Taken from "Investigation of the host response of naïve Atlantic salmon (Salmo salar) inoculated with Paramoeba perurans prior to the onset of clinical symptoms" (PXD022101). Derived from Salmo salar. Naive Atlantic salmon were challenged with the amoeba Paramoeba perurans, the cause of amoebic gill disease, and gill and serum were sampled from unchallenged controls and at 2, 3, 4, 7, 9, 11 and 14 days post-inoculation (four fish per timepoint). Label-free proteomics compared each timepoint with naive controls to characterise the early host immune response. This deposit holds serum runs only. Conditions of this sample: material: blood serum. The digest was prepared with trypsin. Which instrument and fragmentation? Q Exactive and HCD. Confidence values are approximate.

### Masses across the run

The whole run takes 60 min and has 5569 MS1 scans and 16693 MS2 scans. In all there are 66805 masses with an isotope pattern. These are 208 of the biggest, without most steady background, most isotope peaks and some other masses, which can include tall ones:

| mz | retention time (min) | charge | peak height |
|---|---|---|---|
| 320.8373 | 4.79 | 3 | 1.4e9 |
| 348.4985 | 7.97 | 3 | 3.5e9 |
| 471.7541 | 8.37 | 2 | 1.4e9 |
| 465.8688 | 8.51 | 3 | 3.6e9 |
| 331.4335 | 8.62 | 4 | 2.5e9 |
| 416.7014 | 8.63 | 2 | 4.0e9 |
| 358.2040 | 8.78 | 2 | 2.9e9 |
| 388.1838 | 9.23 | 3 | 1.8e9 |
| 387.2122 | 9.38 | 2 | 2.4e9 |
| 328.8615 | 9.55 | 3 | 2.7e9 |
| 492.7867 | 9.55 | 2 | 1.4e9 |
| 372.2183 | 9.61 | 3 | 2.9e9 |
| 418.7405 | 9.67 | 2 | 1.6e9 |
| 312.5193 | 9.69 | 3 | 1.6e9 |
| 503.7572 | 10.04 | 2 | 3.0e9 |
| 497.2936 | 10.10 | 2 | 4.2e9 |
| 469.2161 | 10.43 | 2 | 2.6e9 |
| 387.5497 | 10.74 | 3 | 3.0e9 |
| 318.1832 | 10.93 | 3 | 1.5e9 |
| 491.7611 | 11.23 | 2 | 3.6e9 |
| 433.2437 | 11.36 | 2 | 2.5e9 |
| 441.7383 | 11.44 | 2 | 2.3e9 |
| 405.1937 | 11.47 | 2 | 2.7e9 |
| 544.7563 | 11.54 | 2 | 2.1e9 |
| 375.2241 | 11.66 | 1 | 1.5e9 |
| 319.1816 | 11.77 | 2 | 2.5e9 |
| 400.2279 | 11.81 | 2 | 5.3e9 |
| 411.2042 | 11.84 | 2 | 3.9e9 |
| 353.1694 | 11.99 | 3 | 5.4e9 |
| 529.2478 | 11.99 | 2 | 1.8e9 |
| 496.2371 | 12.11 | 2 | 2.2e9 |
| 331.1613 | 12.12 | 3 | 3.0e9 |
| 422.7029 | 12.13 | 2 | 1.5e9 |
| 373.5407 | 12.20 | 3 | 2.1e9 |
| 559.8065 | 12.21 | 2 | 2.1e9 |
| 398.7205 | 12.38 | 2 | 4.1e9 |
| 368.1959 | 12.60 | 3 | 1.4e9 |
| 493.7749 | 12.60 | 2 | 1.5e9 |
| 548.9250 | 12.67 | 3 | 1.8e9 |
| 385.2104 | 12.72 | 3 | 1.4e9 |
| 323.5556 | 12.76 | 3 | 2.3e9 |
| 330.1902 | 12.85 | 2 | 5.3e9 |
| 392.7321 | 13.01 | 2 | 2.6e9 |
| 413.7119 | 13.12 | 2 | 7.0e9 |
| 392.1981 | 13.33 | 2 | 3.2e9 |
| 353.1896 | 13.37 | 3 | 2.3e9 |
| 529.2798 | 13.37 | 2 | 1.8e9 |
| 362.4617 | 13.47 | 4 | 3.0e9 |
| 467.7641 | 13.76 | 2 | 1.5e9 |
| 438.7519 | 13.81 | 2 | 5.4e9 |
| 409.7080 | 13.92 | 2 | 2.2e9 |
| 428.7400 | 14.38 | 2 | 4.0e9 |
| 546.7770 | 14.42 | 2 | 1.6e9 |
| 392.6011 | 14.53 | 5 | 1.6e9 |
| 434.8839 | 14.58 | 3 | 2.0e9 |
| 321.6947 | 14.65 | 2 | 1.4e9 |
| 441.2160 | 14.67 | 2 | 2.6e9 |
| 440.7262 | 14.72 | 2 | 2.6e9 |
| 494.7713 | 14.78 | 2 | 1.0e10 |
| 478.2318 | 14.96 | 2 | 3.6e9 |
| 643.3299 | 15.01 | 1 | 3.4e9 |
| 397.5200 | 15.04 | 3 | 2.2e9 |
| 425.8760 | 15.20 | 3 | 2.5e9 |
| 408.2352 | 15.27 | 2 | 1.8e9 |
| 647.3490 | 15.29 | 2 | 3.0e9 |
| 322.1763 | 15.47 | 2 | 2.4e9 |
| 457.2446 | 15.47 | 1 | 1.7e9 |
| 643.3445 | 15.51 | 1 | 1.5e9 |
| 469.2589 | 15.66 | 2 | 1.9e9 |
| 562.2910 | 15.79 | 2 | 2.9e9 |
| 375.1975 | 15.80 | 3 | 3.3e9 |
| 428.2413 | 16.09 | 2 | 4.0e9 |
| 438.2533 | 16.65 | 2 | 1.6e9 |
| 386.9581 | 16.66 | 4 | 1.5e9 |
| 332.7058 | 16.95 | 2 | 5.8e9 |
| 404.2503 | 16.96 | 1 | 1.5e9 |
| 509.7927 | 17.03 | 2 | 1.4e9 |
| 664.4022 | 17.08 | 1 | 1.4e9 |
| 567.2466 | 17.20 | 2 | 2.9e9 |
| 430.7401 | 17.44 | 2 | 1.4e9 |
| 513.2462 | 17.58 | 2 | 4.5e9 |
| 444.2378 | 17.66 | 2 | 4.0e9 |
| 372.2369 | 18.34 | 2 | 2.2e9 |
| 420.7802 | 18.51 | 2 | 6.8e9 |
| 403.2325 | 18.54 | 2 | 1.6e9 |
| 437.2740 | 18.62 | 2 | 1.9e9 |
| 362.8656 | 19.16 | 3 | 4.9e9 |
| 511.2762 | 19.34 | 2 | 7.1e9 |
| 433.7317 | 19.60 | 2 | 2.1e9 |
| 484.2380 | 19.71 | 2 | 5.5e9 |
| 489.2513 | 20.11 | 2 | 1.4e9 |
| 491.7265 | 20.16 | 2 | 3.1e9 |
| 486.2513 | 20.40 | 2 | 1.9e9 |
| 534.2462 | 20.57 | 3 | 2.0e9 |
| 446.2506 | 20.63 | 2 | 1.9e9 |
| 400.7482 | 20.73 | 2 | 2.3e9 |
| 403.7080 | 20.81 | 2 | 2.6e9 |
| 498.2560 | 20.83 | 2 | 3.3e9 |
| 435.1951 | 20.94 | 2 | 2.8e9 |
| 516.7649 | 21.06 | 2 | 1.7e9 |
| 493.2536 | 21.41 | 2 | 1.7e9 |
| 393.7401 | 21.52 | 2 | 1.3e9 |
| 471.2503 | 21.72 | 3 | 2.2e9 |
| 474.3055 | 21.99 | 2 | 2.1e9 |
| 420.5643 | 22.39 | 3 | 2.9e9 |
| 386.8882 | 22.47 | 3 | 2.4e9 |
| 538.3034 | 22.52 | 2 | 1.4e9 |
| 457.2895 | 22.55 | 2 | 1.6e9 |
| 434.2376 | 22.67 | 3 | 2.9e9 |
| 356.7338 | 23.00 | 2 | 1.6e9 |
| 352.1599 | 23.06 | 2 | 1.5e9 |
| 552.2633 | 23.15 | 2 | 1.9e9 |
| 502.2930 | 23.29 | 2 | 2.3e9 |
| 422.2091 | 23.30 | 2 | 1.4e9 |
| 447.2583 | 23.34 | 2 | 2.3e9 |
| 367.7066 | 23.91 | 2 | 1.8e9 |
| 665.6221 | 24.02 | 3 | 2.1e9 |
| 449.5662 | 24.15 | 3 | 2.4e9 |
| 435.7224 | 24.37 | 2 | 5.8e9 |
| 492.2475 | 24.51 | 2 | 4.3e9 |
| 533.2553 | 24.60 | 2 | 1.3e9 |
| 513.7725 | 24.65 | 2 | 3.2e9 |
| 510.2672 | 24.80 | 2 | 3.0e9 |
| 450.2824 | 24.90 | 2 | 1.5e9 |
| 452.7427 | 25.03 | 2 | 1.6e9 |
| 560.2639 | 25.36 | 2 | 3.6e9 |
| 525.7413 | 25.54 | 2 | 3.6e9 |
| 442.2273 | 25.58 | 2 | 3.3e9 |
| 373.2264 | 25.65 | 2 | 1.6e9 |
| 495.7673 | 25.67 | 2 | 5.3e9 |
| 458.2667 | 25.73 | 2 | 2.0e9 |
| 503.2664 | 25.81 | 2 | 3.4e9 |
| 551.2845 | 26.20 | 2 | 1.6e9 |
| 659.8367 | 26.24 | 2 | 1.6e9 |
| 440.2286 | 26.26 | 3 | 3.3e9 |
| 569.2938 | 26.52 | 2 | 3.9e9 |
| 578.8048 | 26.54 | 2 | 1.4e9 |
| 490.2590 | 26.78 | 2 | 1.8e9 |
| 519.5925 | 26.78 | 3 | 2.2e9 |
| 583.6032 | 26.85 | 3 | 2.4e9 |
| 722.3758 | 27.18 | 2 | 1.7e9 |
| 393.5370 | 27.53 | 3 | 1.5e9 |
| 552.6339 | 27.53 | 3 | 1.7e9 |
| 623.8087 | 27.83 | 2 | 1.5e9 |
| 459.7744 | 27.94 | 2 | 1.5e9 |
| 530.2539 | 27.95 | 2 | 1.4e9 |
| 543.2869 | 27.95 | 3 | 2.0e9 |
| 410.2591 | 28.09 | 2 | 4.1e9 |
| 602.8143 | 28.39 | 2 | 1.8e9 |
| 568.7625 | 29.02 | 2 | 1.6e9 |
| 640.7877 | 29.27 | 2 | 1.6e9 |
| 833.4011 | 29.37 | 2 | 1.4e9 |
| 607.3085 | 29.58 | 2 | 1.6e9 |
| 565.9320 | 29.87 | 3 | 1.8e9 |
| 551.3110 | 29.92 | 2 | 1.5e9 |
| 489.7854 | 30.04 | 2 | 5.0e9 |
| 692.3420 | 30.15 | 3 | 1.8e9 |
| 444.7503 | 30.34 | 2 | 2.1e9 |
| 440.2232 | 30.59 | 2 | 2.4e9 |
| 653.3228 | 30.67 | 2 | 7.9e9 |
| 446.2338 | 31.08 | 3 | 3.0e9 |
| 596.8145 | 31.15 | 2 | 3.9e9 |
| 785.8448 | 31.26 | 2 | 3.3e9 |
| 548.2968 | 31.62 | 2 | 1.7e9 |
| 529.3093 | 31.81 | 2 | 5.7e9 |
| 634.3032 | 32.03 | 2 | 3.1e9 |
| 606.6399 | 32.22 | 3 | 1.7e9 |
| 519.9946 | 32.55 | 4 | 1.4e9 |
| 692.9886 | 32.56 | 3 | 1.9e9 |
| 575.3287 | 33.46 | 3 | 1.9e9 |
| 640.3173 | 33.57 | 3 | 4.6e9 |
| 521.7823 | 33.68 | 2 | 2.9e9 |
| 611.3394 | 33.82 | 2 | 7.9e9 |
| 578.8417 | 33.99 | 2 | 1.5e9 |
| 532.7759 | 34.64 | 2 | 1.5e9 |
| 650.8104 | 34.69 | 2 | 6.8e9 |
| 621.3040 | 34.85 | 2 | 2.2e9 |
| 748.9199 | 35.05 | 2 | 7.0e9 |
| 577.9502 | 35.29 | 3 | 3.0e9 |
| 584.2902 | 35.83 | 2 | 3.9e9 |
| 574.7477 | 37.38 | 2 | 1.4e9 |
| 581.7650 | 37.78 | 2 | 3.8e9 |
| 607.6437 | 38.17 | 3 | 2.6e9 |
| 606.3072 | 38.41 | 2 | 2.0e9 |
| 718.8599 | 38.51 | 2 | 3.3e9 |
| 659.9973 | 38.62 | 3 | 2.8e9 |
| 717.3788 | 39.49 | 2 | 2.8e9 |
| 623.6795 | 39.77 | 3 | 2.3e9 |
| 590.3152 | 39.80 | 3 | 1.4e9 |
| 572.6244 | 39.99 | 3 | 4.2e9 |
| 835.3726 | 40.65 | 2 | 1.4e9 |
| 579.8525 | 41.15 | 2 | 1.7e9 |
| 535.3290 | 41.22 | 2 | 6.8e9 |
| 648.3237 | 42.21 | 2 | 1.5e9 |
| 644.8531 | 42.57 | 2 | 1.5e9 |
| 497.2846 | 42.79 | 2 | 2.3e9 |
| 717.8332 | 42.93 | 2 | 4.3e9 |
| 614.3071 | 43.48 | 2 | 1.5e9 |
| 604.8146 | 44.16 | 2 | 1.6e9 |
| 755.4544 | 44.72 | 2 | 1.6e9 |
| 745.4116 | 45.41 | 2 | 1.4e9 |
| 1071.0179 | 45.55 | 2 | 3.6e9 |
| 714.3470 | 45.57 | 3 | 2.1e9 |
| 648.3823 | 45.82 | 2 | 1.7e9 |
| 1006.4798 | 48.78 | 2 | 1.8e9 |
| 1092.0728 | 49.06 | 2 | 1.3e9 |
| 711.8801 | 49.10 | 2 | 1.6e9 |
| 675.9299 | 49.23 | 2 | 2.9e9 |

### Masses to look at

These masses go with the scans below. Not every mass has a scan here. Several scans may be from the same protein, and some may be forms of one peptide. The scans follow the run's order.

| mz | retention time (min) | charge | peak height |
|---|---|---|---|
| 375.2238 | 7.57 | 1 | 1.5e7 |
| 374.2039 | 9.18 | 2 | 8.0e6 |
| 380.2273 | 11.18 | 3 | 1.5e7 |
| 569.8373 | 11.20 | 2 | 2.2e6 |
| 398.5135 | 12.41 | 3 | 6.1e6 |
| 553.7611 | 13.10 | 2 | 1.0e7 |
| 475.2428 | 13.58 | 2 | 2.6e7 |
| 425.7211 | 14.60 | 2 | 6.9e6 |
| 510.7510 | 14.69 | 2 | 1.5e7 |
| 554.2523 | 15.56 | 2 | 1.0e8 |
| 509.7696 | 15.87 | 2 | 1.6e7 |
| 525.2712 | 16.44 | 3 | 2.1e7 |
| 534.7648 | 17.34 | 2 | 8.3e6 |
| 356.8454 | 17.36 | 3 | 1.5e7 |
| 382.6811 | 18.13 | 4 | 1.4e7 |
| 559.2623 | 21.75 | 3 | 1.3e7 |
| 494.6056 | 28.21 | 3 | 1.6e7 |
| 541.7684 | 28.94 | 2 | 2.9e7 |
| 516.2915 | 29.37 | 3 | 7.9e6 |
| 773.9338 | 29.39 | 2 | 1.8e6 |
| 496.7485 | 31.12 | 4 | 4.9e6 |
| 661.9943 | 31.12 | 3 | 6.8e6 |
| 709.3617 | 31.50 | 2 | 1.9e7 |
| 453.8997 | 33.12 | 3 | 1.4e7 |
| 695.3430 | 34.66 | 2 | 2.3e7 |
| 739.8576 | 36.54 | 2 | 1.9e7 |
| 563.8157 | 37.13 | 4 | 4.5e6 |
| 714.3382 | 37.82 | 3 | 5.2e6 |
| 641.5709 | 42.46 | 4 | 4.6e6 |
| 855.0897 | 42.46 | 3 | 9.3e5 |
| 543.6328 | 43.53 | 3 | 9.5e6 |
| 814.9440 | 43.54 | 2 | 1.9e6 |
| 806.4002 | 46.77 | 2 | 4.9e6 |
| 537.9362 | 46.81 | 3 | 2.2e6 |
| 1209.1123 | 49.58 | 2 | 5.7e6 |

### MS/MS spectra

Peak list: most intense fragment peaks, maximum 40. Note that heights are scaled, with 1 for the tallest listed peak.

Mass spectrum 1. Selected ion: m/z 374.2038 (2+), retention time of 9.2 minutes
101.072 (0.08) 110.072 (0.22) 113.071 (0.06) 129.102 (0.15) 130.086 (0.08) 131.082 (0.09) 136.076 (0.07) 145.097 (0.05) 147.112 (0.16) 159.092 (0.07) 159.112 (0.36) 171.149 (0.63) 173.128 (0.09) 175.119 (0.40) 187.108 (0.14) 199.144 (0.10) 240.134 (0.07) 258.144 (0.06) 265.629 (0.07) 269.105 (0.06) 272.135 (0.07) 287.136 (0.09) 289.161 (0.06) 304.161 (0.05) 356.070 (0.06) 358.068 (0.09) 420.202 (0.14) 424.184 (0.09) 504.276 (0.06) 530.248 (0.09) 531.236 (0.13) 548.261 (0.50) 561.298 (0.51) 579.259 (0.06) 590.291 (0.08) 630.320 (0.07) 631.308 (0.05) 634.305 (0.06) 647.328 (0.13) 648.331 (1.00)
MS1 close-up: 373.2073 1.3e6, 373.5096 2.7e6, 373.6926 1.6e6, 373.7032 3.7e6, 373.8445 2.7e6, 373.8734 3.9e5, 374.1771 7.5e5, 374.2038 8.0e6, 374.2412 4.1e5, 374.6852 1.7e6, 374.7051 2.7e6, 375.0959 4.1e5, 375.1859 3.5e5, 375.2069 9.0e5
Explained peaks: y1 175.119, y2 304.161, y4 504.276, y5 561.298, y6 648.331, b2 187.108, y2-NH3 287.136, y6-H2O 630.320, y6-NH3 631.308, a2 159.112, internal GSL-H2O 240.134, internal GSL 258.144
Potential peptides:
* VSGSLER	confident, 99%
From: Uncharacterized protein (LOC106570873, A0ABM3CXL7)

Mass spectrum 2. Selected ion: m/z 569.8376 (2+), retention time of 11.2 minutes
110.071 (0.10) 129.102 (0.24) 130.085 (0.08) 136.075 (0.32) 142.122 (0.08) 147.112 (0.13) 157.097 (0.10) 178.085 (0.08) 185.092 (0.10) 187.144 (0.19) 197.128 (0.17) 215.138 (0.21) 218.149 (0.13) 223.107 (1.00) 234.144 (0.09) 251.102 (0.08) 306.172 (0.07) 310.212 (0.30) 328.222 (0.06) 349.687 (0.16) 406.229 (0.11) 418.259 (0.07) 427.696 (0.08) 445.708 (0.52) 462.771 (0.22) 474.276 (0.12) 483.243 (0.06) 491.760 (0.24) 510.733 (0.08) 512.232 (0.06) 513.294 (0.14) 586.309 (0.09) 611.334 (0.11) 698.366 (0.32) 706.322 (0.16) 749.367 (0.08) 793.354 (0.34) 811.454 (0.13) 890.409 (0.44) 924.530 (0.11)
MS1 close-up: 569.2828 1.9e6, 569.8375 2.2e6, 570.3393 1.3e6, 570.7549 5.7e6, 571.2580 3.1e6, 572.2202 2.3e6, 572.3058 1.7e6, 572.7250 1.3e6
Explained peaks: y1 147.112, y4 474.276, y5 611.334, y5++ 306.172, y6 698.366, y6++ 349.687, y7 811.454, y7++ 406.229, y8 924.530, y8++ 462.771, y9++ 513.294, b2 215.138, b3 328.222, y1-H2O 129.102, y1-NH3 130.085, b2-H2O 197.128, b3-H2O 310.212, a2 187.144, imm. H 110.071
Potential peptides:
* ITLISHGNRK	confident, 99%
From: Uncharacterized protein (LOC106570873, A0ABM3CXL7)

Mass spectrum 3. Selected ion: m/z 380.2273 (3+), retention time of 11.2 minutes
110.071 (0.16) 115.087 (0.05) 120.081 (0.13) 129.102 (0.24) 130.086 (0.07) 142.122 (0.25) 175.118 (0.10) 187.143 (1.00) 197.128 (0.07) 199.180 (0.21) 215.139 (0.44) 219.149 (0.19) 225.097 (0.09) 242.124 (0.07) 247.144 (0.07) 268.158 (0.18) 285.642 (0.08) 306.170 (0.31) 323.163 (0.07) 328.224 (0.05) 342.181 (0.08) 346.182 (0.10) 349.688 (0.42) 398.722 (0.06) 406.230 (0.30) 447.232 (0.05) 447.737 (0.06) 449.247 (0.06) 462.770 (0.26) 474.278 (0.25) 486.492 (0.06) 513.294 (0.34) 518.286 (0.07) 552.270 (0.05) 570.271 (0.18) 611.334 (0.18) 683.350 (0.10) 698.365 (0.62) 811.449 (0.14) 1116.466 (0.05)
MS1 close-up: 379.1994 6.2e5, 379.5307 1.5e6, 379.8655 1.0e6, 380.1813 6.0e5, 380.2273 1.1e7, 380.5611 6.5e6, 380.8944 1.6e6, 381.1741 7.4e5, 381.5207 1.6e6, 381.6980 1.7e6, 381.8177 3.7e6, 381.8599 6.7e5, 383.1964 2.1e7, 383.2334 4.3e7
The same neutral mass as scan 2, at another charge and at about the same time. Recurring here: that scan's y5, y5++, y6, y6++, y7, y7++, y8++ and y9++.
Explained peaks: y4 474.278, y5 611.334, y5++ 306.170, y6 698.365, y6++ 349.688, y7 811.449, y7++ 406.230, y8++ 462.770, y9++ 513.294, b2 215.139, b3 328.224, y1-H2O 129.102, y1-NH3 130.086, b2-H2O 197.128, a2 187.143, internal SH 225.097, imm. H 110.071
Potential peptides:
* ITLISHGNRK	confident, 99%
From: Uncharacterized protein (LOC106570873, A0ABM3CXL7)

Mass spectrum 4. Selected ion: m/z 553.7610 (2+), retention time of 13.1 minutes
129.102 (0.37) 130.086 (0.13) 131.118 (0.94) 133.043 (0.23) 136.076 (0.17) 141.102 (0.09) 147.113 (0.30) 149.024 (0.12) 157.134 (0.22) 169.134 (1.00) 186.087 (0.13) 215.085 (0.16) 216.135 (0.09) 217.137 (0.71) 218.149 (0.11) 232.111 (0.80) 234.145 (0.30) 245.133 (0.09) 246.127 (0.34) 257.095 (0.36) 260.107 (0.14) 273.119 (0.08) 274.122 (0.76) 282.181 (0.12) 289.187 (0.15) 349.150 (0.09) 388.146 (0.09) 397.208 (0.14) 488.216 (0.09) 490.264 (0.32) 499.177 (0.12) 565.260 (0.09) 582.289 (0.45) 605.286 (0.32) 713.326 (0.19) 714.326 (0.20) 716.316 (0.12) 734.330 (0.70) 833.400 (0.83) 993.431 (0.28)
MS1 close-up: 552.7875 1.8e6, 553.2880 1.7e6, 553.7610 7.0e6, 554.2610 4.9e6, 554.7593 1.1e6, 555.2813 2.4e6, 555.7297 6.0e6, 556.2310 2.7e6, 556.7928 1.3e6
Explained peaks: y1 147.113, y2 218.149, y3 289.187, y5 490.264, y6 605.286, y7 734.330, y8 833.400, y9 993.431, b2 274.122, y1-H2O 129.102, y1-NH3 130.086, y7-H2O 716.316, y9-H2O++ 488.216, a2 246.127, internal SNA 273.119, internal DSNA 388.146, imm. C(cam) 133.043
Potential peptides:
* IC(cam)VEDSNAAK	confident, 99%
From: Uncharacterized protein (LOC106570873, A0ABM3CXL7)

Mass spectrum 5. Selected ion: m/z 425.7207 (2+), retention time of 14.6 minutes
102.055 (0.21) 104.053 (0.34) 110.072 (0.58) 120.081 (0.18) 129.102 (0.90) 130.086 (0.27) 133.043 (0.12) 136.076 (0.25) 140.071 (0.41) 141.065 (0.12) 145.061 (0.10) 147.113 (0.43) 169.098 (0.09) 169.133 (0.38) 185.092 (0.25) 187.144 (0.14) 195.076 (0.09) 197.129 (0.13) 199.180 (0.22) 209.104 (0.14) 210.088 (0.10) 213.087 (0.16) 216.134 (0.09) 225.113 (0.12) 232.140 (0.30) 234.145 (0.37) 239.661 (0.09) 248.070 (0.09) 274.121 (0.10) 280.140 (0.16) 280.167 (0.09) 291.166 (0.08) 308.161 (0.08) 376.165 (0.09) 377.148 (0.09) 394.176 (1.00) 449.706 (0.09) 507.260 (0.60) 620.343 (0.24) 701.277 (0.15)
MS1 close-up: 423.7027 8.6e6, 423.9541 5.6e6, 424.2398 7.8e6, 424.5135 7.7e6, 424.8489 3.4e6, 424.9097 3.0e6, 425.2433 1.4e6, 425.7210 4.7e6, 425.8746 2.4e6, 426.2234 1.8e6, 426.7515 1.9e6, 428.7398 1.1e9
Explained peaks: y1 147.113, y2 234.145, y3 394.176, y4 507.260, y5 620.343, y1-H2O 129.102, y1-NH3 130.086, y2-H2O 216.134, y3-H2O 376.165, y3-NH3 377.148, b2-H2O 213.087, a1 102.055, imm. C(cam) 133.043
Potential peptides:
* ETLIC(cam)SK	confident, 99%
From: Uncharacterized protein (LOC106570873, A0ABM3CXL7)

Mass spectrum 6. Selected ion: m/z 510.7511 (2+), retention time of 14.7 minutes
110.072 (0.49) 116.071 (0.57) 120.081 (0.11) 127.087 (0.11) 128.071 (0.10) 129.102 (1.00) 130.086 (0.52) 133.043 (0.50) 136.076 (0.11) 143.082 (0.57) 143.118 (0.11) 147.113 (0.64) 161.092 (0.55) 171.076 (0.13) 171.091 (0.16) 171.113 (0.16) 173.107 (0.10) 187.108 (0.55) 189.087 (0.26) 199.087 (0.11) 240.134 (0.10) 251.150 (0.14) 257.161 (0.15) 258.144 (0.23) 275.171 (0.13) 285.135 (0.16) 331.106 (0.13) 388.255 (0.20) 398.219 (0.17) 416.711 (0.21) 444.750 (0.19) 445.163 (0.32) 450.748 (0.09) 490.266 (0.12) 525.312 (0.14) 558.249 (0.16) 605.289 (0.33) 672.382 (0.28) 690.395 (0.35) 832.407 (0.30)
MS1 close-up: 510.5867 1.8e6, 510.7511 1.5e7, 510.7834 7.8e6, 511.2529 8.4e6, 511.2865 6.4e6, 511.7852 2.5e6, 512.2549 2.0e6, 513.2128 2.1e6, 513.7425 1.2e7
Explained peaks: y1 147.113, y2 275.171, y3 388.255, y4 525.312, y5 672.382, y6 832.407, y6++ 416.711, b2 189.087, y1-H2O 129.102, y1-NH3 130.086, y2-H2O 257.161, y2-NH3 258.144, b2-H2O 171.076, b3-H2O 331.106, a2 161.092, internal HL 251.150, internal FH 285.135, internal FHL 398.219, internal C(cam)FH 445.163, internal C(cam)FHL 558.249, imm. H 110.072, imm. F 120.081, imm. C(cam) 133.043
Potential peptides:
* STC(cam)FHLQK	confident, 99%
From: Uncharacterized protein (LOC106570873, A0ABM3CXL7)

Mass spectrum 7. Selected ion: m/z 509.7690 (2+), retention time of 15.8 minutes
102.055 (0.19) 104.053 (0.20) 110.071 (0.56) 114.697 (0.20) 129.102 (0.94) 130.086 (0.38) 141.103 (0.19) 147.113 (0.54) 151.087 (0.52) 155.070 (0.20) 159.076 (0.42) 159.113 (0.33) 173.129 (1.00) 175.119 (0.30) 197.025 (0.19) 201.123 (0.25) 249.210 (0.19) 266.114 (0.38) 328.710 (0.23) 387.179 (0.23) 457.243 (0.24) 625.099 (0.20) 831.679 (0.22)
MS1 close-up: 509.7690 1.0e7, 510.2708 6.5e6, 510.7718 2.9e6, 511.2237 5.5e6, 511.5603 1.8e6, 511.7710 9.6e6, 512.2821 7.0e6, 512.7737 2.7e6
Explained peaks: no assignments
Potential peptides: no confident match

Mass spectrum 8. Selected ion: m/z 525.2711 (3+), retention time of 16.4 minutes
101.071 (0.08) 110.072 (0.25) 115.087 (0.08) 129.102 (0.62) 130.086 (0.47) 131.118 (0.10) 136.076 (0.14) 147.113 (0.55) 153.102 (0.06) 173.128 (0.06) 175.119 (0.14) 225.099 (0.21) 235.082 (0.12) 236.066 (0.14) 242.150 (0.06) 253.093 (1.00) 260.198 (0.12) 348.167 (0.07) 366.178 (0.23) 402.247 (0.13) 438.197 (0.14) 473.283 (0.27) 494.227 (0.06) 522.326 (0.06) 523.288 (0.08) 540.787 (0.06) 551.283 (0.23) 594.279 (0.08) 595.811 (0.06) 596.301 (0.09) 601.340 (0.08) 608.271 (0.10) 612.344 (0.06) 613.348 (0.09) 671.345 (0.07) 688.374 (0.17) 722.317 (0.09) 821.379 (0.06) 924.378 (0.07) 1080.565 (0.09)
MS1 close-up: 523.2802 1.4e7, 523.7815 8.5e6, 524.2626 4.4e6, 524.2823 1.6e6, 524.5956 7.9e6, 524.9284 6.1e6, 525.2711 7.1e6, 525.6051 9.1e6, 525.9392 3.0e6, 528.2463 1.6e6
Explained peaks: y1 147.113, y2 260.198, y4 522.326, y11 1080.565, y11++ 540.787, b2 253.093, b3 366.178, b4 494.227, b6 608.271, b8 722.317, b10 924.378, y1-H2O 129.102, y1-NH3 130.086, y12-H2O++ 595.811, y12-NH3++ 596.301, b2-H2O 235.082, b3-H2O 348.167, a2 225.099, internal LQ 242.150, imm. Q 101.071, imm. H 110.072, imm. Y 136.076
Potential peptides:
* DHLQGGGGSDKYVIK	confident, 99%
From: Uncharacterized protein (LOC106570873, A0ABM3CXL7)

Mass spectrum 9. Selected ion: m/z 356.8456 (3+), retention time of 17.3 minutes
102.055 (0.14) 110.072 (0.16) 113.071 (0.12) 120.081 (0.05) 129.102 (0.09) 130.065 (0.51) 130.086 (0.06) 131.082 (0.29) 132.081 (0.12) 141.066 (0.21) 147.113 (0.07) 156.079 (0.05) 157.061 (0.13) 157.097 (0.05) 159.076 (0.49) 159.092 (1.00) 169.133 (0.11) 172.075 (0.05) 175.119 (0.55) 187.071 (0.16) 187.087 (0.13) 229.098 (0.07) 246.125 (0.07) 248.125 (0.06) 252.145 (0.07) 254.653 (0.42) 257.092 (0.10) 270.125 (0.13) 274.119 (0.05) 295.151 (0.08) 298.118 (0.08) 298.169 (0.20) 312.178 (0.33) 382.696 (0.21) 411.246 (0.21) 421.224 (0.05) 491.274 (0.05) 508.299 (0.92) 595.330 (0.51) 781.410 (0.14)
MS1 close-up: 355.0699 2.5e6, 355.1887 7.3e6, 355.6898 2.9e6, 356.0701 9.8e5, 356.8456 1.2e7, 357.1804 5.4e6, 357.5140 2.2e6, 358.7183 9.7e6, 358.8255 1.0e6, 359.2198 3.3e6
Explained peaks: y1 175.119, y2 312.178, y3 411.246, y4 508.299, y4++ 254.653, y5 595.330, y5++ 298.169, y6 781.410, b2 159.076, y2-NH3 295.151, y4-NH3 491.274, y6-NH3++ 382.696, b2-H2O 141.066, a2 131.082, internal GE 187.071, internal WS-CO 246.125, internal WS 274.119, imm. E 102.055, imm. H 110.072, imm. W 159.092
Potential peptides:
* TGEWSPVHR	confident, 99%
From: Mannan-binding lectin serine protease 2 (LOC106597909, A0A1S3QWE3)

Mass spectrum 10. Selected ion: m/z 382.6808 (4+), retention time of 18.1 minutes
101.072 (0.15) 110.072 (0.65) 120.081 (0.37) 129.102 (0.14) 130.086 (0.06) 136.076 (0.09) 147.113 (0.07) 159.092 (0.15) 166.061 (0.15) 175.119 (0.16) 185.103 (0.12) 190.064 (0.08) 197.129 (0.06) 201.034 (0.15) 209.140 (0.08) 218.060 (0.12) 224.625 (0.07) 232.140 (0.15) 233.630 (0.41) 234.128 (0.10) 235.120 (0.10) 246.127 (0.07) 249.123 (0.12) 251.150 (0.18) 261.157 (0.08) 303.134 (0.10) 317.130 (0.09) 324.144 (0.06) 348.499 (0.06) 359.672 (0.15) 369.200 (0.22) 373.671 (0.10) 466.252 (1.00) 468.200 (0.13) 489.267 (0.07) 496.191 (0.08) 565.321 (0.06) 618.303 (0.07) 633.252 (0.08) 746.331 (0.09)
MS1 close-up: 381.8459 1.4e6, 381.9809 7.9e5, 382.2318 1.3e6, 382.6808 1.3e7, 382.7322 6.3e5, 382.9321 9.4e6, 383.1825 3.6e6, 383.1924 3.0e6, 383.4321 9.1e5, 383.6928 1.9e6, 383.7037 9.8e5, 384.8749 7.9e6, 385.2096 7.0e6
Explained peaks: y1 175.119, y2 232.140, y3 369.200, y3++ 185.103, y4 466.252, y4++ 233.630, y5 565.321, b2 218.060, b4 468.200, a2 190.064, internal VP 197.129, internal PH 235.120, internal IH 251.150, internal HW 324.144, internal HWGD 496.191, imm. H 110.072, imm. W 159.092
Potential peptides:
* GC(cam)IHWGDHVPHGR	confident, 99%
From: Uncharacterized protein (LOC106570873, A0ABM3CXL7)

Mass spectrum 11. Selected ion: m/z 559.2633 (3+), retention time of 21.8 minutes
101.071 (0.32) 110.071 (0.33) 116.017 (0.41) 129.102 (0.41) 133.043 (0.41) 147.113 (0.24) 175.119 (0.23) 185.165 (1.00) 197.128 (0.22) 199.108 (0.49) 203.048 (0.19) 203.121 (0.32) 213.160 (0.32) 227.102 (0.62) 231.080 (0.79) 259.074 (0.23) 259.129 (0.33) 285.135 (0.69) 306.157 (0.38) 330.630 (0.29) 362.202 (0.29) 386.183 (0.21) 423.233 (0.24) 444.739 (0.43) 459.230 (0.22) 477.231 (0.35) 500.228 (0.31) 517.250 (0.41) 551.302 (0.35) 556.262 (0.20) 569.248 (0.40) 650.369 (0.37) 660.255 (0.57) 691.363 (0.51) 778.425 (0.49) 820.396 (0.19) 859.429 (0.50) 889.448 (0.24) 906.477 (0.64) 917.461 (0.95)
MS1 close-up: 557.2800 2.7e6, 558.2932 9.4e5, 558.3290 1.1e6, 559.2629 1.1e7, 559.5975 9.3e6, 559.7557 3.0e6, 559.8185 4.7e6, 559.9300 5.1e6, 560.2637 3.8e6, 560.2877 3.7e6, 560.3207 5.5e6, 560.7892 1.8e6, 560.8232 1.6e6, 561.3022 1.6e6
Explained peaks: y1 147.113, y3 362.202, y4 477.231, y6 691.363, y7 820.396, y8 917.461, y8++ 459.230, b2 285.135, b3 386.183, b4 500.228, b5 660.255, b5++ 330.630, y1-H2O 129.102, internal PETLD 556.262, imm. H 110.071, imm. C(cam) 133.043
Potential peptides:
* FHTNC(cam)VPETLDNTK	confident, 99%
From: Uncharacterized protein (LOC106570873, A0ABM3CXL7)

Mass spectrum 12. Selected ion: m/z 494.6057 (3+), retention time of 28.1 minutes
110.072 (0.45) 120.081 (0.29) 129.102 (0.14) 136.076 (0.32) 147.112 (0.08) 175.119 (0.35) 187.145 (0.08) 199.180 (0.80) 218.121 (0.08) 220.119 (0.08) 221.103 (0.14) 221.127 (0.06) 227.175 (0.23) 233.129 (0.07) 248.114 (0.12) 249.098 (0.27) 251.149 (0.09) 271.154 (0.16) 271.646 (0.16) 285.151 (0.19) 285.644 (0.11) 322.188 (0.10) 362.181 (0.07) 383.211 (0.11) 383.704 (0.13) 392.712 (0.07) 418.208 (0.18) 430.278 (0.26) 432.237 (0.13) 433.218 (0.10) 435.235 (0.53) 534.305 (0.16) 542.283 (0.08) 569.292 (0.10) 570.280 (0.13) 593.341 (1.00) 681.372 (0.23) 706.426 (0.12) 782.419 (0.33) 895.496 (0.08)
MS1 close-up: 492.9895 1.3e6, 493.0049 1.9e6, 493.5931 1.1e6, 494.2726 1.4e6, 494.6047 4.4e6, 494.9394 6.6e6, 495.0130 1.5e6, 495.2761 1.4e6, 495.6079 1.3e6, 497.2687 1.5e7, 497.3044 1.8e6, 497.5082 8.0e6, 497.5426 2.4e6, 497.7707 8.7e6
Explained peaks: y1 175.119, y3 435.235, y3++ 218.121, y4 534.305, y5 681.372, y6 782.419, y7 895.496, y3-NH3 418.208, b2-H2O 248.114, b2-NH3 249.098, b3-NH3 362.181, b4-H2O 432.237, b4-NH3 433.218, b5-H2O 569.292, b5-NH3 570.280, b5-H2O++ 285.151, b5-NH3++ 285.644, b7-NH3++ 392.712, internal HL 251.149, internal HLA 322.188, imm. H 110.072, imm. F 120.081, imm. Y 136.076
Potential peptides:
* QHLAHLTFVPYR	confident, 99%
From: Uncharacterized protein (LOC106570873, A0ABM3CXL7)

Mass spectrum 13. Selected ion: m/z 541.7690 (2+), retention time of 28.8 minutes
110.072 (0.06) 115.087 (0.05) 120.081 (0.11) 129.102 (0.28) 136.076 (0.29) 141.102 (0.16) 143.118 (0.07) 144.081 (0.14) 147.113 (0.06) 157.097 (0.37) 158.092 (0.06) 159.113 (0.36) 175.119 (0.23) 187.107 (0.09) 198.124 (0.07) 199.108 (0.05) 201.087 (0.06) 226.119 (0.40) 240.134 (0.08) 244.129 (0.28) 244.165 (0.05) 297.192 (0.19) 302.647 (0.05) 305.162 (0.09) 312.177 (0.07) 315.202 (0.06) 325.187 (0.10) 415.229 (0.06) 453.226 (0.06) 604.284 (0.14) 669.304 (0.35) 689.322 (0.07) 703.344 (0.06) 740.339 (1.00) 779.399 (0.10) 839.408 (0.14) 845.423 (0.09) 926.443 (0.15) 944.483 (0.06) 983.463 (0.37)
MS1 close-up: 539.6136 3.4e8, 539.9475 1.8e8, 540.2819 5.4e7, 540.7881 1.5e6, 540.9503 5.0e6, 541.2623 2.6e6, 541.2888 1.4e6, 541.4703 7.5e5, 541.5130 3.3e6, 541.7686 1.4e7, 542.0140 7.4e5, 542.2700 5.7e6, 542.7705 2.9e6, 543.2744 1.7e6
Explained peaks: y1 175.119, y3 453.226, y5 669.304, y6 740.339, y7 839.408, y8 926.443, y9 983.463, b2 157.097, b3 244.129, y1-NH3 158.092, y2-NH3 305.162, b3-H2O 226.119, b4-H2O 325.187, a2 129.102, internal SV-CO 159.113, internal SV 187.107, internal AE 201.087, imm. F 120.081
Potential peptides:
* VGSVAESMFR	confident, 99%
From: Uncharacterized protein (LOC106570873, A0ABM3CXL7)

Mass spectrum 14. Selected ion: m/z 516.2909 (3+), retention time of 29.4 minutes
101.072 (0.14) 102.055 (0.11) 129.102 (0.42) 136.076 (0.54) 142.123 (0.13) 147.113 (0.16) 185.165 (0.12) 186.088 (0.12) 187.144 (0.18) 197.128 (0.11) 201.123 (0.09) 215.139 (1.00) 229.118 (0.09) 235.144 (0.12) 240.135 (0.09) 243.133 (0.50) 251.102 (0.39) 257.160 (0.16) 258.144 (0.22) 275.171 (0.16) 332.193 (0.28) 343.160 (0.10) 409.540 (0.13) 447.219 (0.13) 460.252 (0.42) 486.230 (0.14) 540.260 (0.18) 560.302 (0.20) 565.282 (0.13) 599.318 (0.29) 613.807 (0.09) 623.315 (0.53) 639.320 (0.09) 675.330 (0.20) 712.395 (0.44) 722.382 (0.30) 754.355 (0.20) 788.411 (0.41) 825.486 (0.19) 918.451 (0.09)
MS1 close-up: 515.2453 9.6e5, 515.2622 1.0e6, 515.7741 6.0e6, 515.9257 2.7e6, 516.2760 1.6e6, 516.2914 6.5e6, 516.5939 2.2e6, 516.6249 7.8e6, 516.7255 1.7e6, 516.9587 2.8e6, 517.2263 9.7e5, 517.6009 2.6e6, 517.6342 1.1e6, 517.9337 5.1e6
Explained peaks: y1 147.113, y2 275.171, y4 460.252, y5 623.315, y6 722.382, b2 257.160, b4 486.230, b5 599.318, b6 712.395, b7 825.486, y1-H2O 129.102, y2-NH3 258.144, b2-NH3 240.135, internal NDL 343.160, imm. Q 101.072, imm. Y 136.076
Potential peptides:
* KQNDLLLVYGQQK	confident, 99%
From: Uncharacterized protein (LOC106570873, A0ABM3CXL7)

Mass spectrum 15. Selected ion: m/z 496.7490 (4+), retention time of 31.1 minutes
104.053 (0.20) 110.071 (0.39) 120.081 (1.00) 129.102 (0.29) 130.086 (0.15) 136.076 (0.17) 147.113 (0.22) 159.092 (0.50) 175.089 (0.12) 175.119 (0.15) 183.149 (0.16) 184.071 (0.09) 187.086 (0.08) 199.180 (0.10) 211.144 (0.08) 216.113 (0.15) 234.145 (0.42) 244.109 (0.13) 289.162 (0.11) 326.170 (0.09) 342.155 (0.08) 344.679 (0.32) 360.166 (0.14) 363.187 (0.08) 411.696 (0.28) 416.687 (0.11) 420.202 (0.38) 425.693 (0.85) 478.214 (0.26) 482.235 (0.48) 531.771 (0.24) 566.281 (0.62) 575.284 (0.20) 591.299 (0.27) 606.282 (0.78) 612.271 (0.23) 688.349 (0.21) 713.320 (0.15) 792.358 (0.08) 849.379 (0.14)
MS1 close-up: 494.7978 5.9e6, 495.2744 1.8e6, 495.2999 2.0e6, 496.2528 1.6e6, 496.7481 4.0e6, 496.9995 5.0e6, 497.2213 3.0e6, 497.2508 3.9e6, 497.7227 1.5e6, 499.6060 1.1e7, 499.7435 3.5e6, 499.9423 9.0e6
Explained peaks: y1 147.113, y2 234.145, y3 363.187, y4 478.214, y5 591.299, y6 688.349, y6++ 344.679, b5 612.271, b6 713.320, b7++ 425.693, b8++ 482.235, b9++ 531.771, b10++ 575.284, y1-H2O 129.102, y1-NH3 130.086, b7-H2O++ 416.687, b10-H2O++ 566.281, internal PL-CO 183.149, internal PL 211.144, internal PLD 326.170, imm. H 110.071, imm. F 120.081
Potential peptides:
* RNPEDTHLVSFPLDESK	confident, 99%
From: Uncharacterized protein (LOC106570873, A0ABM3CXL7)

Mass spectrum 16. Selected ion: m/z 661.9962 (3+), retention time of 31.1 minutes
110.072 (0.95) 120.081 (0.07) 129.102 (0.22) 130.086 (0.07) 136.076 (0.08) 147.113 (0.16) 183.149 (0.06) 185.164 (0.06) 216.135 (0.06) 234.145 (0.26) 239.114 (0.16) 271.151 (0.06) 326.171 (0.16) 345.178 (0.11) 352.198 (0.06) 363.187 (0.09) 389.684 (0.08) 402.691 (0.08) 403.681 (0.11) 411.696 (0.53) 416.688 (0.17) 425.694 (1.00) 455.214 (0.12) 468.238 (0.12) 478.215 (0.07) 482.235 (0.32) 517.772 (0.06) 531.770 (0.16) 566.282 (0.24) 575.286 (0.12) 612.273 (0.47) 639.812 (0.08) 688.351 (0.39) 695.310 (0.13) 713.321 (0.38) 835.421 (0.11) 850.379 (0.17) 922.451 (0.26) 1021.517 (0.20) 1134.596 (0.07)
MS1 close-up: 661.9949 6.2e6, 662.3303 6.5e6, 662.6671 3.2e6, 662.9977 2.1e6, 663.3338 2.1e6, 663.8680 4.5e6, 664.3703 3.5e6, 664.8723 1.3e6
The same neutral mass as scan 15, in a different charge state and at about the same time. The peaks in common include that scan's b8++, b9++, b10++, y1, y2, y3, y4 and y6.
Explained peaks: y1 147.113, y2 234.145, y3 363.187, y4 478.215, y6 688.351, y7 835.421, y8 922.451, y9 1021.517, y10 1134.596, b2 271.151, b5 612.273, b6 713.321, b7 850.379, b7++ 425.694, b8++ 482.235, b9++ 531.770, b10++ 575.286, y1-H2O 129.102, y1-NH3 130.086, y2-H2O 216.135, y3-H2O 345.178, b6-H2O 695.310, b7-H2O++ 416.688, b10-H2O++ 566.282, b11-H2O++ 639.812, internal TH 239.114, internal PLD 326.171, internal THL 352.198, internal PLDE 455.214, imm. H 110.072, imm. F 120.081
Potential peptides:
* RNPEDTHLVSFPLDESK	confident, 99%
From: Uncharacterized protein (LOC106570873, A0ABM3CXL7)

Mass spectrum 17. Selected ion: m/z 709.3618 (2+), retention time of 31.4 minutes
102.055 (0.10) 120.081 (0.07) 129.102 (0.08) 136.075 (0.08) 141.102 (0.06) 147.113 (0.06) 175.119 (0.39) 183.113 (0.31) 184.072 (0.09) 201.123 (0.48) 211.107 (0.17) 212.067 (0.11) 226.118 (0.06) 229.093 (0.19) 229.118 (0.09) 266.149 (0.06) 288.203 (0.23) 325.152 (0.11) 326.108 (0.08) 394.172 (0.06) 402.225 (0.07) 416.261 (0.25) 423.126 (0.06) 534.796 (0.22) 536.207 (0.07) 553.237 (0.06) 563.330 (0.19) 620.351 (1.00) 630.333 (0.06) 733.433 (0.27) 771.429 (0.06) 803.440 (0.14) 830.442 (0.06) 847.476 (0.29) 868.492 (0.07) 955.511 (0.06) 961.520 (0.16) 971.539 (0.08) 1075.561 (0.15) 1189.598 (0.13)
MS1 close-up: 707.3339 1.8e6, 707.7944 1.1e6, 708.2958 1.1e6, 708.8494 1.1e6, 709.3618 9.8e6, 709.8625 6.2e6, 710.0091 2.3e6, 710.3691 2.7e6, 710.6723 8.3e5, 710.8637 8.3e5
Explained peaks: y1 175.119, y2 288.203, y3 416.261, y4 563.330, y5 620.351, y6 733.433, y7 847.476, y8 961.520, y9 1075.561, y10 1189.598, b2 229.118, b2-H2O 211.107, b3-H2O 325.152, b5-H2O 553.237, a1 102.055, a2 201.123, internal NN 229.093, imm. F 120.081
Potential peptides:
* EVNNNNLGFQLR	confident, 99%
From: Uncharacterized protein (LOC106570873, A0ABM3CXL7)

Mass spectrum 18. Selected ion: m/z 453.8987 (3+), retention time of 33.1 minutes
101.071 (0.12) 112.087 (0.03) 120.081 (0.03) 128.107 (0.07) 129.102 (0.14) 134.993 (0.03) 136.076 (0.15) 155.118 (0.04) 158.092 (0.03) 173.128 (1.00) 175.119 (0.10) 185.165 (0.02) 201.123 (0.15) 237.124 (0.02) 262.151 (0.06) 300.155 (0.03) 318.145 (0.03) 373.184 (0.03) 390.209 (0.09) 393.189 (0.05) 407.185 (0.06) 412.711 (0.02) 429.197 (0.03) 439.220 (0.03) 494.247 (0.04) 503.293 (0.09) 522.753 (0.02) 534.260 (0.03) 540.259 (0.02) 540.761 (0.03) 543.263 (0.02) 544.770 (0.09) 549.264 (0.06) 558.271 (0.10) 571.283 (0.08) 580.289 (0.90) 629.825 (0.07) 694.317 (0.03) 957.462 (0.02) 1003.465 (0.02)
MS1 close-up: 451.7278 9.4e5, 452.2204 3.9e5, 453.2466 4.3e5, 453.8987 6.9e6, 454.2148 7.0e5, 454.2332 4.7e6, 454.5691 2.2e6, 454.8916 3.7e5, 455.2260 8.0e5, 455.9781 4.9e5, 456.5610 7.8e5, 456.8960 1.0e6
Explained peaks: no assignments
Potential peptides: no peptide assigned

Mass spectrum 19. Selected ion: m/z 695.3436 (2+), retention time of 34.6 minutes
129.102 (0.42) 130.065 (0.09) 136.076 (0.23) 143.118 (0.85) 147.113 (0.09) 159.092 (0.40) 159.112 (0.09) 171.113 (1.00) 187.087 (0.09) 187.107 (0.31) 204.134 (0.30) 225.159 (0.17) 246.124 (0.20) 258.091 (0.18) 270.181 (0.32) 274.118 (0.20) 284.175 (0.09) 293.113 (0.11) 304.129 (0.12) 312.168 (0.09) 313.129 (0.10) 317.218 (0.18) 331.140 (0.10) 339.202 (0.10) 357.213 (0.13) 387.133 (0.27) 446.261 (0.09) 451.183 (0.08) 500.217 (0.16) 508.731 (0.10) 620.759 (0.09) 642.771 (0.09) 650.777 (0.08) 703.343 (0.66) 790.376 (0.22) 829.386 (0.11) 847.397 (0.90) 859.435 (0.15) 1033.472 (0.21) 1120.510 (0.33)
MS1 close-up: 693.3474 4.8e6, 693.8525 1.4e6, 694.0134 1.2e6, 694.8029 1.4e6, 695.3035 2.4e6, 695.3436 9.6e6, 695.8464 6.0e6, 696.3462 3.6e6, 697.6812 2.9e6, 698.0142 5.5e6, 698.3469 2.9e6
Explained peaks: y1 147.113, y2 204.134, y3 317.218, y4 446.261, y6 703.343, y7 790.376, y8 847.397, y9 1033.472, y10 1120.510, b2 171.113, b3 270.181, b4 357.213, y1-H2O 129.102, y2-NH3 187.107, y8-H2O 829.386, y9-NH3++ 508.731, b4-H2O 339.202, a2 143.118, internal SW-CO 246.124, internal PC(cam) 258.091, internal SW 274.118, internal SWG-H2O 313.129, internal SWG 331.140, internal PC(cam)E 387.133, internal PC(cam)EL 500.217, imm. W 159.092
Potential peptides:
* GIVSWGSPC(cam)ELGK	confident, 99%
From: Mannan-binding lectin serine protease 2 (LOC106597909, A0A1S3QWE3)

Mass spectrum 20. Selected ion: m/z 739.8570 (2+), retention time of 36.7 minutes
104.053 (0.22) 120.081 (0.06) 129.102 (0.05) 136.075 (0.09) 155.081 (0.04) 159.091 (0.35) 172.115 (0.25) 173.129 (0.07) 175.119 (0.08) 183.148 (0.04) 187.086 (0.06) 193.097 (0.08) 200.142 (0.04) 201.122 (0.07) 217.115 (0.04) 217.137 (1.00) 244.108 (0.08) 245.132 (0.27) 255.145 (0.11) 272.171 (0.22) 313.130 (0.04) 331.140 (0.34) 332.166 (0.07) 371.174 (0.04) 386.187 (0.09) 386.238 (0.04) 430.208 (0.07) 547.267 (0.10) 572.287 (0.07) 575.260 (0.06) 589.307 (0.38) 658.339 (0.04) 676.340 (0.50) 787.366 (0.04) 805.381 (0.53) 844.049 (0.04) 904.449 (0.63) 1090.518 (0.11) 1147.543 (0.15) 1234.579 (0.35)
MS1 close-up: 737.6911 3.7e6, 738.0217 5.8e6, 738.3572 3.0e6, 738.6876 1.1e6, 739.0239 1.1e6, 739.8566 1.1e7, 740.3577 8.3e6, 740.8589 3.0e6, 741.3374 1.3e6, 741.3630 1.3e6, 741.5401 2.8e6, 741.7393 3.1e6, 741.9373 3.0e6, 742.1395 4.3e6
Explained peaks: y1 175.119, y2 272.171, y5 589.307, y6 676.340, y7 805.381, y8 904.449, y9 1090.518, y10 1147.543, y11 1234.579, b2 245.132, b3 332.166, b5 575.260, y2-NH3 255.145, y5-NH3 572.287, y6-H2O 658.339, y7-H2O 787.366, b4-H2O 371.174, a2 217.137, a5 547.267, internal PG 155.081, internal LS-CO 173.129, internal LS 201.122, internal GW 244.108, internal SGW-H2O 313.130, internal SGW 331.140, internal SGWV 430.208, imm. M 104.053, imm. Y 136.075, imm. W 159.091
Potential peptides:
* MLSGWVESPGYPR	confident, 99%
From: Mannan-binding lectin serine protease 2 (LOC106597909, A0A1S3QWE3)

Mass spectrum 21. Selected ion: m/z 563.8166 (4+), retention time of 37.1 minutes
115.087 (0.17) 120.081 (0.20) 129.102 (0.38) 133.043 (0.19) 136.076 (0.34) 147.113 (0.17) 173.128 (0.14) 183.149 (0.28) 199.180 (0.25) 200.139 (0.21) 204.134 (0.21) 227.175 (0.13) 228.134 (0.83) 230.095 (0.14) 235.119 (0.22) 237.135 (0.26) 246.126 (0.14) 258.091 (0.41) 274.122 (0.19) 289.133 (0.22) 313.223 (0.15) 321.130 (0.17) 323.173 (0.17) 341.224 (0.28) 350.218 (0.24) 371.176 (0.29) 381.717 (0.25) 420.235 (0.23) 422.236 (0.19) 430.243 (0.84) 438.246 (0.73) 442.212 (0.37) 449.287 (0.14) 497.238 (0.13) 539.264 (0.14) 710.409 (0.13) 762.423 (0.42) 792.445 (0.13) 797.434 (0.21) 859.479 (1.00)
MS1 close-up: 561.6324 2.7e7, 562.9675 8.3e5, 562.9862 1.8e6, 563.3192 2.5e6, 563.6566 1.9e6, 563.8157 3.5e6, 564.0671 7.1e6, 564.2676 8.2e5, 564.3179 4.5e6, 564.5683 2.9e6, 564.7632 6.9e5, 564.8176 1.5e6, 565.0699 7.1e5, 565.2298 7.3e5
Explained peaks: y1 147.113, y2 204.134, y4 438.246, y7 762.423, y7++ 381.717, y8 859.479, y8++ 430.243, b3 228.134, y1-H2O 129.102, y4-H2O 420.235, a3 200.139, internal IL-CO 199.180, internal IL 227.175, internal PC(cam)-CO 230.095, internal PH 235.119, internal LC(cam)-CO 246.126, internal PC(cam) 258.091, internal LC(cam) 274.122, internal C(cam)K 289.133, internal PPQ 323.173, internal IPC(cam) 371.176, internal PC(cam)LA 442.212, internal PC(cam)LAP 539.264, imm. C(cam) 133.043
Potential peptides:
* GGILLC(cam)KPIPC(cam)LAPPQVPHGK	fairly confident, 90%
From: Uncharacterized protein (LOC106570873, A0ABM3CXL7)

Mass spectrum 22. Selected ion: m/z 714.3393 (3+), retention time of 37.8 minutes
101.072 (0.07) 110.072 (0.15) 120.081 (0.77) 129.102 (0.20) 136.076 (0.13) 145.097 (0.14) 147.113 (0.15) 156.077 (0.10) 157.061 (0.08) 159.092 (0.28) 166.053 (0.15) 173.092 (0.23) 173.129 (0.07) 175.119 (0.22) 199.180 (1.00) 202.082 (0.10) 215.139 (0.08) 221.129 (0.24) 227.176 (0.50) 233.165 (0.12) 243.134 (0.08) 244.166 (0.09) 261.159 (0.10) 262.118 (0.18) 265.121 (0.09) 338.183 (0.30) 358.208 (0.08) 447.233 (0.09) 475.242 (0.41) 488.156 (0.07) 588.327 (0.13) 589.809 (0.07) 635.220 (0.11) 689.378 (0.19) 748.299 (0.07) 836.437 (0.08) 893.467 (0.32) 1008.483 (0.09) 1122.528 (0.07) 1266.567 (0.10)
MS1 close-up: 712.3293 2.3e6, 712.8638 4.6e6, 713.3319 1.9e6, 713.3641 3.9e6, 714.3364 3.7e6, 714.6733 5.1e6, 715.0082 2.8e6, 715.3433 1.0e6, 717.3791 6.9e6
Explained peaks: y1 175.119, y2 338.183, y3 475.242, y4 588.327, y5 689.378, y6 836.437, y7 893.467, y7++ 447.233, y8 1008.483, y9 1122.528, y11 1266.567, b2 227.176, a2 199.180, internal NS 202.082, internal TI 215.139, internal LF-CO 233.165, internal LF 261.159, internal FN 262.118, imm. Q 101.072, imm. H 110.072, imm. F 120.081, imm. Y 136.076
Potential peptides:
* ILFNSDGQGSNN(deam)GFTIHYR	confident, 98%
From: Mannan-binding lectin serine protease 2 (LOC106597909, A0A1S3QWE3)

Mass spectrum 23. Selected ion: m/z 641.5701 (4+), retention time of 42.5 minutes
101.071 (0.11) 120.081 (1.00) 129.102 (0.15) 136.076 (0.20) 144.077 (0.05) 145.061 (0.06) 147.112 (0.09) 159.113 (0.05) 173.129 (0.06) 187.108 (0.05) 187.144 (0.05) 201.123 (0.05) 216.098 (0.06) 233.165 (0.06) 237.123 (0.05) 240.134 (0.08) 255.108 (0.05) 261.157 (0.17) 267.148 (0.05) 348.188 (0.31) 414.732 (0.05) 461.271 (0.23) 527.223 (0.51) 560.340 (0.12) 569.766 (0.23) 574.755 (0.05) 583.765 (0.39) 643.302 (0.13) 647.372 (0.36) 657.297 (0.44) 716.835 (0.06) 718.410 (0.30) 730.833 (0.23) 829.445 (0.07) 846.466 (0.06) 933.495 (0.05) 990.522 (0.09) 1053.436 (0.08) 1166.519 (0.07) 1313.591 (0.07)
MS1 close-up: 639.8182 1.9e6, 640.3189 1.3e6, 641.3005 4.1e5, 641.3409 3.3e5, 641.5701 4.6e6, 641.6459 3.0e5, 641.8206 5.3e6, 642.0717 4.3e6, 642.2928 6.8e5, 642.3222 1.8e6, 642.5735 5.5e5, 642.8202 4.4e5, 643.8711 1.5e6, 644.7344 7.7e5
Explained peaks: y1 147.112, y3 261.157, y4 348.188, y5 461.271, y6 560.340, y7 647.372, y8 718.410, y9 846.466, y10 933.495, y11 990.522, b10 1053.436, b10++ 527.223, b11 1166.519, b11++ 583.765, b12 1313.591, b12++ 657.297, b13++ 730.833, y1-H2O 129.102, y2-NH3 187.108, y9-NH3 829.445, y9-H2O++ 414.732, b11-H2O++ 574.755, internal GS 145.061, internal LS-CO 173.129, internal LS 201.123, internal SQ 216.098, imm. Q 101.071, imm. F 120.081, imm. Y 136.076
Potential peptides:
* YTIHGHGGDDIFFLGSQASVLSGGK	confident, 99%
From: Uncharacterized protein (LOC106570873, A0ABM3CXL7)

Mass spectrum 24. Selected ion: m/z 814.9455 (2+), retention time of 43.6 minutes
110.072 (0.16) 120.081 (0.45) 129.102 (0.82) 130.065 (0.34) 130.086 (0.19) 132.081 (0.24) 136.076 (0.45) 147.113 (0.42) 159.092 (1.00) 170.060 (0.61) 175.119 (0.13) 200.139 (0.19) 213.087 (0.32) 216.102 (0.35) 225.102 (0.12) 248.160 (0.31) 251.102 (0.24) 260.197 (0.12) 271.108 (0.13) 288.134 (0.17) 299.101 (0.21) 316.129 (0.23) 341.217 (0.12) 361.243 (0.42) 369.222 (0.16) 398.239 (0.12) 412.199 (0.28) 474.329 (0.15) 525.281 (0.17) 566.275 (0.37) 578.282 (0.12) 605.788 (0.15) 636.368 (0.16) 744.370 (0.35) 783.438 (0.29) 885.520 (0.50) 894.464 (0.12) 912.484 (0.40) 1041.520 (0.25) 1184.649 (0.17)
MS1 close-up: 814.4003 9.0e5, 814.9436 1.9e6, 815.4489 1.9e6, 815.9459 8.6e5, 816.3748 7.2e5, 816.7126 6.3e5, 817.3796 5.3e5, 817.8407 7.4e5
Explained peaks: y1 147.113, y2 248.160, y3 361.243, y4 474.329, y7 885.520, b2 200.139, b7 744.370, b10++ 578.282, y1-H2O 129.102, y1-NH3 130.086, internal PWQ 412.199, internal IPWQ 525.281, imm. W 159.092
Potential peptides:
* KANMGEIPWQLLTK	confident, 99%
From: Mannan-binding lectin serine protease 2 (LOC106597909, A0A1S3QWE3)

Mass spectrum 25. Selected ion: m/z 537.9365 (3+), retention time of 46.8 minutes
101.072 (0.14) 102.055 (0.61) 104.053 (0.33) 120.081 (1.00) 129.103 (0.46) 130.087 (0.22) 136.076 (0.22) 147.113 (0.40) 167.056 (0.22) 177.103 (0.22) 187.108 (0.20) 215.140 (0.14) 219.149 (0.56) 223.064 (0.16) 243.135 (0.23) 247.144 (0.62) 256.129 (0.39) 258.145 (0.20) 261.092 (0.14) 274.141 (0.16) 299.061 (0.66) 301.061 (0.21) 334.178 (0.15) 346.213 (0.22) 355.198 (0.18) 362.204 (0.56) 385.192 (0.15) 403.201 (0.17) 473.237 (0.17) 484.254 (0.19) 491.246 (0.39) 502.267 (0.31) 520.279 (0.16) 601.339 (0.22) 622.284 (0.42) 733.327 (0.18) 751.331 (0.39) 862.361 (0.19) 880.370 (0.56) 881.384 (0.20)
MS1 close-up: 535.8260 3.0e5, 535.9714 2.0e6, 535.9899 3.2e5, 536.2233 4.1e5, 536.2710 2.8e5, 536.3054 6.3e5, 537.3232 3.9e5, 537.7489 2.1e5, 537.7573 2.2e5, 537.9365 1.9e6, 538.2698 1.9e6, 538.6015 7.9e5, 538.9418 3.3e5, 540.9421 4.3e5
Explained peaks: y1 147.113, y3 362.204, y4 491.246, y5 622.284, y6 751.331, y7 880.370, b2 247.144, b3 346.213, b5 520.279, y1-H2O 129.103, y1-NH3 130.087, y2-NH3 258.145, y4-H2O 473.237, y6-H2O 733.327, y7-H2O 862.361, b5-H2O 502.267, b6-H2O 601.339, a2 219.149, internal VS 187.108, internal IE-CO 215.140, internal IE 243.135, internal VSS-H2O 256.129, internal EM 261.092, internal VSS 274.141, internal FVS 334.178, imm. Q 101.072, imm. E 102.055, imm. M 104.053, imm. F 120.081
Potential peptides:
* VFVSSVIEEMESQK	confident, 99%
From: Uncharacterized protein (LOC106570873, A0ABM3CXL7)

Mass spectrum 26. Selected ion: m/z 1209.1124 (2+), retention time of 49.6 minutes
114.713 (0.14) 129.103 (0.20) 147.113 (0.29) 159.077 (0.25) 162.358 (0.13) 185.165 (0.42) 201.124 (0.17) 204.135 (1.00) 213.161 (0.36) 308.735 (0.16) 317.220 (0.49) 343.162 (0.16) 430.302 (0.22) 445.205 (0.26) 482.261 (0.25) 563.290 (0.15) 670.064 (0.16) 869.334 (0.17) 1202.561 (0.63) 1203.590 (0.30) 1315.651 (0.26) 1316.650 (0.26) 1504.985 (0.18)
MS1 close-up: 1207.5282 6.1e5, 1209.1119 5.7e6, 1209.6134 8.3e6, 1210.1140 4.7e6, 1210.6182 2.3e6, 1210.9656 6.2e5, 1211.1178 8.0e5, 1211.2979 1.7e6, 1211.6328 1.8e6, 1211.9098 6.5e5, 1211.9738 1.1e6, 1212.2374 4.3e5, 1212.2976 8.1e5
Explained peaks: y1 147.113, y2 204.135, y3 317.220, y4 430.302, y11 1202.561, y12 1315.651, b2 213.161, y1-H2O 129.103, b5-H2O 482.261, a2 185.165, internal GT 159.077, internal NDL 343.162, y12 13C 1316.650
Potential peptides:
* VIGTEFNDLLIGDNEDNQLIGK	fairly confident, 90%
From: Uncharacterized protein (LOC106570873, A0ABM3CXL7)

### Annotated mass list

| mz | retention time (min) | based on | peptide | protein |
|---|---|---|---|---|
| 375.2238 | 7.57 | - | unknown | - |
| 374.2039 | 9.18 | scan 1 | VSGSLER | Uncharacterized protein (A0ABM3CXL7) |
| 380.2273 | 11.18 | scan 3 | ITLISHGNRK | Uncharacterized protein (A0ABM3CXL7) |
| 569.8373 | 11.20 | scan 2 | ITLISHGNRK | Uncharacterized protein (A0ABM3CXL7) |
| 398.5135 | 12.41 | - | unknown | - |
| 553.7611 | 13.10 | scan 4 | IC(cam)VEDSNAAK | Uncharacterized protein (A0ABM3CXL7) |
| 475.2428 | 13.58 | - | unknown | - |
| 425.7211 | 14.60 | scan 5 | ETLIC(cam)SK | Uncharacterized protein (A0ABM3CXL7) |
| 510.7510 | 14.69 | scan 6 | STC(cam)FHLQK | Uncharacterized protein (A0ABM3CXL7) |
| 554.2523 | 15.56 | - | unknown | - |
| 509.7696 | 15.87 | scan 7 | unknown | - |
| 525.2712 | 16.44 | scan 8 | DHLQGGGGSDKYVIK | Uncharacterized protein (A0ABM3CXL7) |
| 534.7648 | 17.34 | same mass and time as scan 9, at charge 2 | TGEWSPVHR | Mannan-binding lectin serine protease 2 (A0A1S3QWE3) |
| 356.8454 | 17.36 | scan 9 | TGEWSPVHR | Mannan-binding lectin serine protease 2 (A0A1S3QWE3) |
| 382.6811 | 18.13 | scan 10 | GC(cam)IHWGDHVPHGR | Uncharacterized protein (A0ABM3CXL7) |
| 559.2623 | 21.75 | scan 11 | FHTNC(cam)VPETLDNTK | Uncharacterized protein (A0ABM3CXL7) |
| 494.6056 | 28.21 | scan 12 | QHLAHLTFVPYR | Uncharacterized protein (A0ABM3CXL7) |
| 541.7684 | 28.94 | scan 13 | VGSVAESMFR | Uncharacterized protein (A0ABM3CXL7) |
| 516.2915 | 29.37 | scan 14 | KQNDLLLVYGQQK | Uncharacterized protein (A0ABM3CXL7) |
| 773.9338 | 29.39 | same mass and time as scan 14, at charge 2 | KQNDLLLVYGQQK | Uncharacterized protein (A0ABM3CXL7) |
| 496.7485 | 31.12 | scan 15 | RNPEDTHLVSFPLDESK | Uncharacterized protein (A0ABM3CXL7) |
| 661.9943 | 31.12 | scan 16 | RNPEDTHLVSFPLDESK | Uncharacterized protein (A0ABM3CXL7) |
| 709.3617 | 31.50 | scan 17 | EVNNNNLGFQLR | Uncharacterized protein (A0ABM3CXL7) |
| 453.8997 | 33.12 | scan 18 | unknown | - |
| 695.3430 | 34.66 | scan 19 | GIVSWGSPC(cam)ELGK | Mannan-binding lectin serine protease 2 (A0A1S3QWE3) |
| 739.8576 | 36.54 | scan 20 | MLSGWVESPGYPR | Mannan-binding lectin serine protease 2 (A0A1S3QWE3) |
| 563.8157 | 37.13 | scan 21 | GGILLC(cam)KPIPC(cam)LAPPQVPHGK | Uncharacterized protein (A0ABM3CXL7) |
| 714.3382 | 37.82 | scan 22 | ILFNSDGQGSNN(deam)GFTIHYR | Mannan-binding lectin serine protease 2 (A0A1S3QWE3) |
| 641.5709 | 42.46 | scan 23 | YTIHGHGGDDIFFLGSQASVLSGGK | Uncharacterized protein (A0ABM3CXL7) |
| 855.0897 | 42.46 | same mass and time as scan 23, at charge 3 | YTIHGHGGDDIFFLGSQASVLSGGK | Uncharacterized protein (A0ABM3CXL7) |
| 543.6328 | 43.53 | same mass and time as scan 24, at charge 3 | KANMGEIPWQLLTK | Mannan-binding lectin serine protease 2 (A0A1S3QWE3) |
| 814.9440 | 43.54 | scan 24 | KANMGEIPWQLLTK | Mannan-binding lectin serine protease 2 (A0A1S3QWE3) |
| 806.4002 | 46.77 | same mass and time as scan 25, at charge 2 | VFVSSVIEEMESQK | Uncharacterized protein (A0ABM3CXL7) |
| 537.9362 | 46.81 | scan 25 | VFVSSVIEEMESQK | Uncharacterized protein (A0ABM3CXL7) |
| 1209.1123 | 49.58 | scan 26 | VIGTEFNDLLIGDNEDNQLIGK | Uncharacterized protein (A0ABM3CXL7) |

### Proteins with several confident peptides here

- Scans 1, 2, 3, 4, 5, 6, 8, 10, 11, 12, 13, 14, 15, 16, 17, 21, 23, 25 and 26: 17 peptides of Uncharacterized protein (LOC106570873, A0ABM3CXL7). These scans cover residues 112-121, 187-198, 351-367, 473-479, 794-818, 860-872, 915-928, 1034-1041, 1129-1143, 1550-1571, 1728-1737, 1867-1880, 1950-1962, 2043-2063, 2194-2203, 2243-2249 and 2545-2556 of its 2626 residues.
- Scans 9, 19, 20, 22 and 24: 5 peptides of Mannan-binding lectin serine protease 2 (LOC106597909, A0A1S3QWE3). These scans cover residues 18-30, 268-286, 339-347, 438-451 and 657-669 of its 696 residues.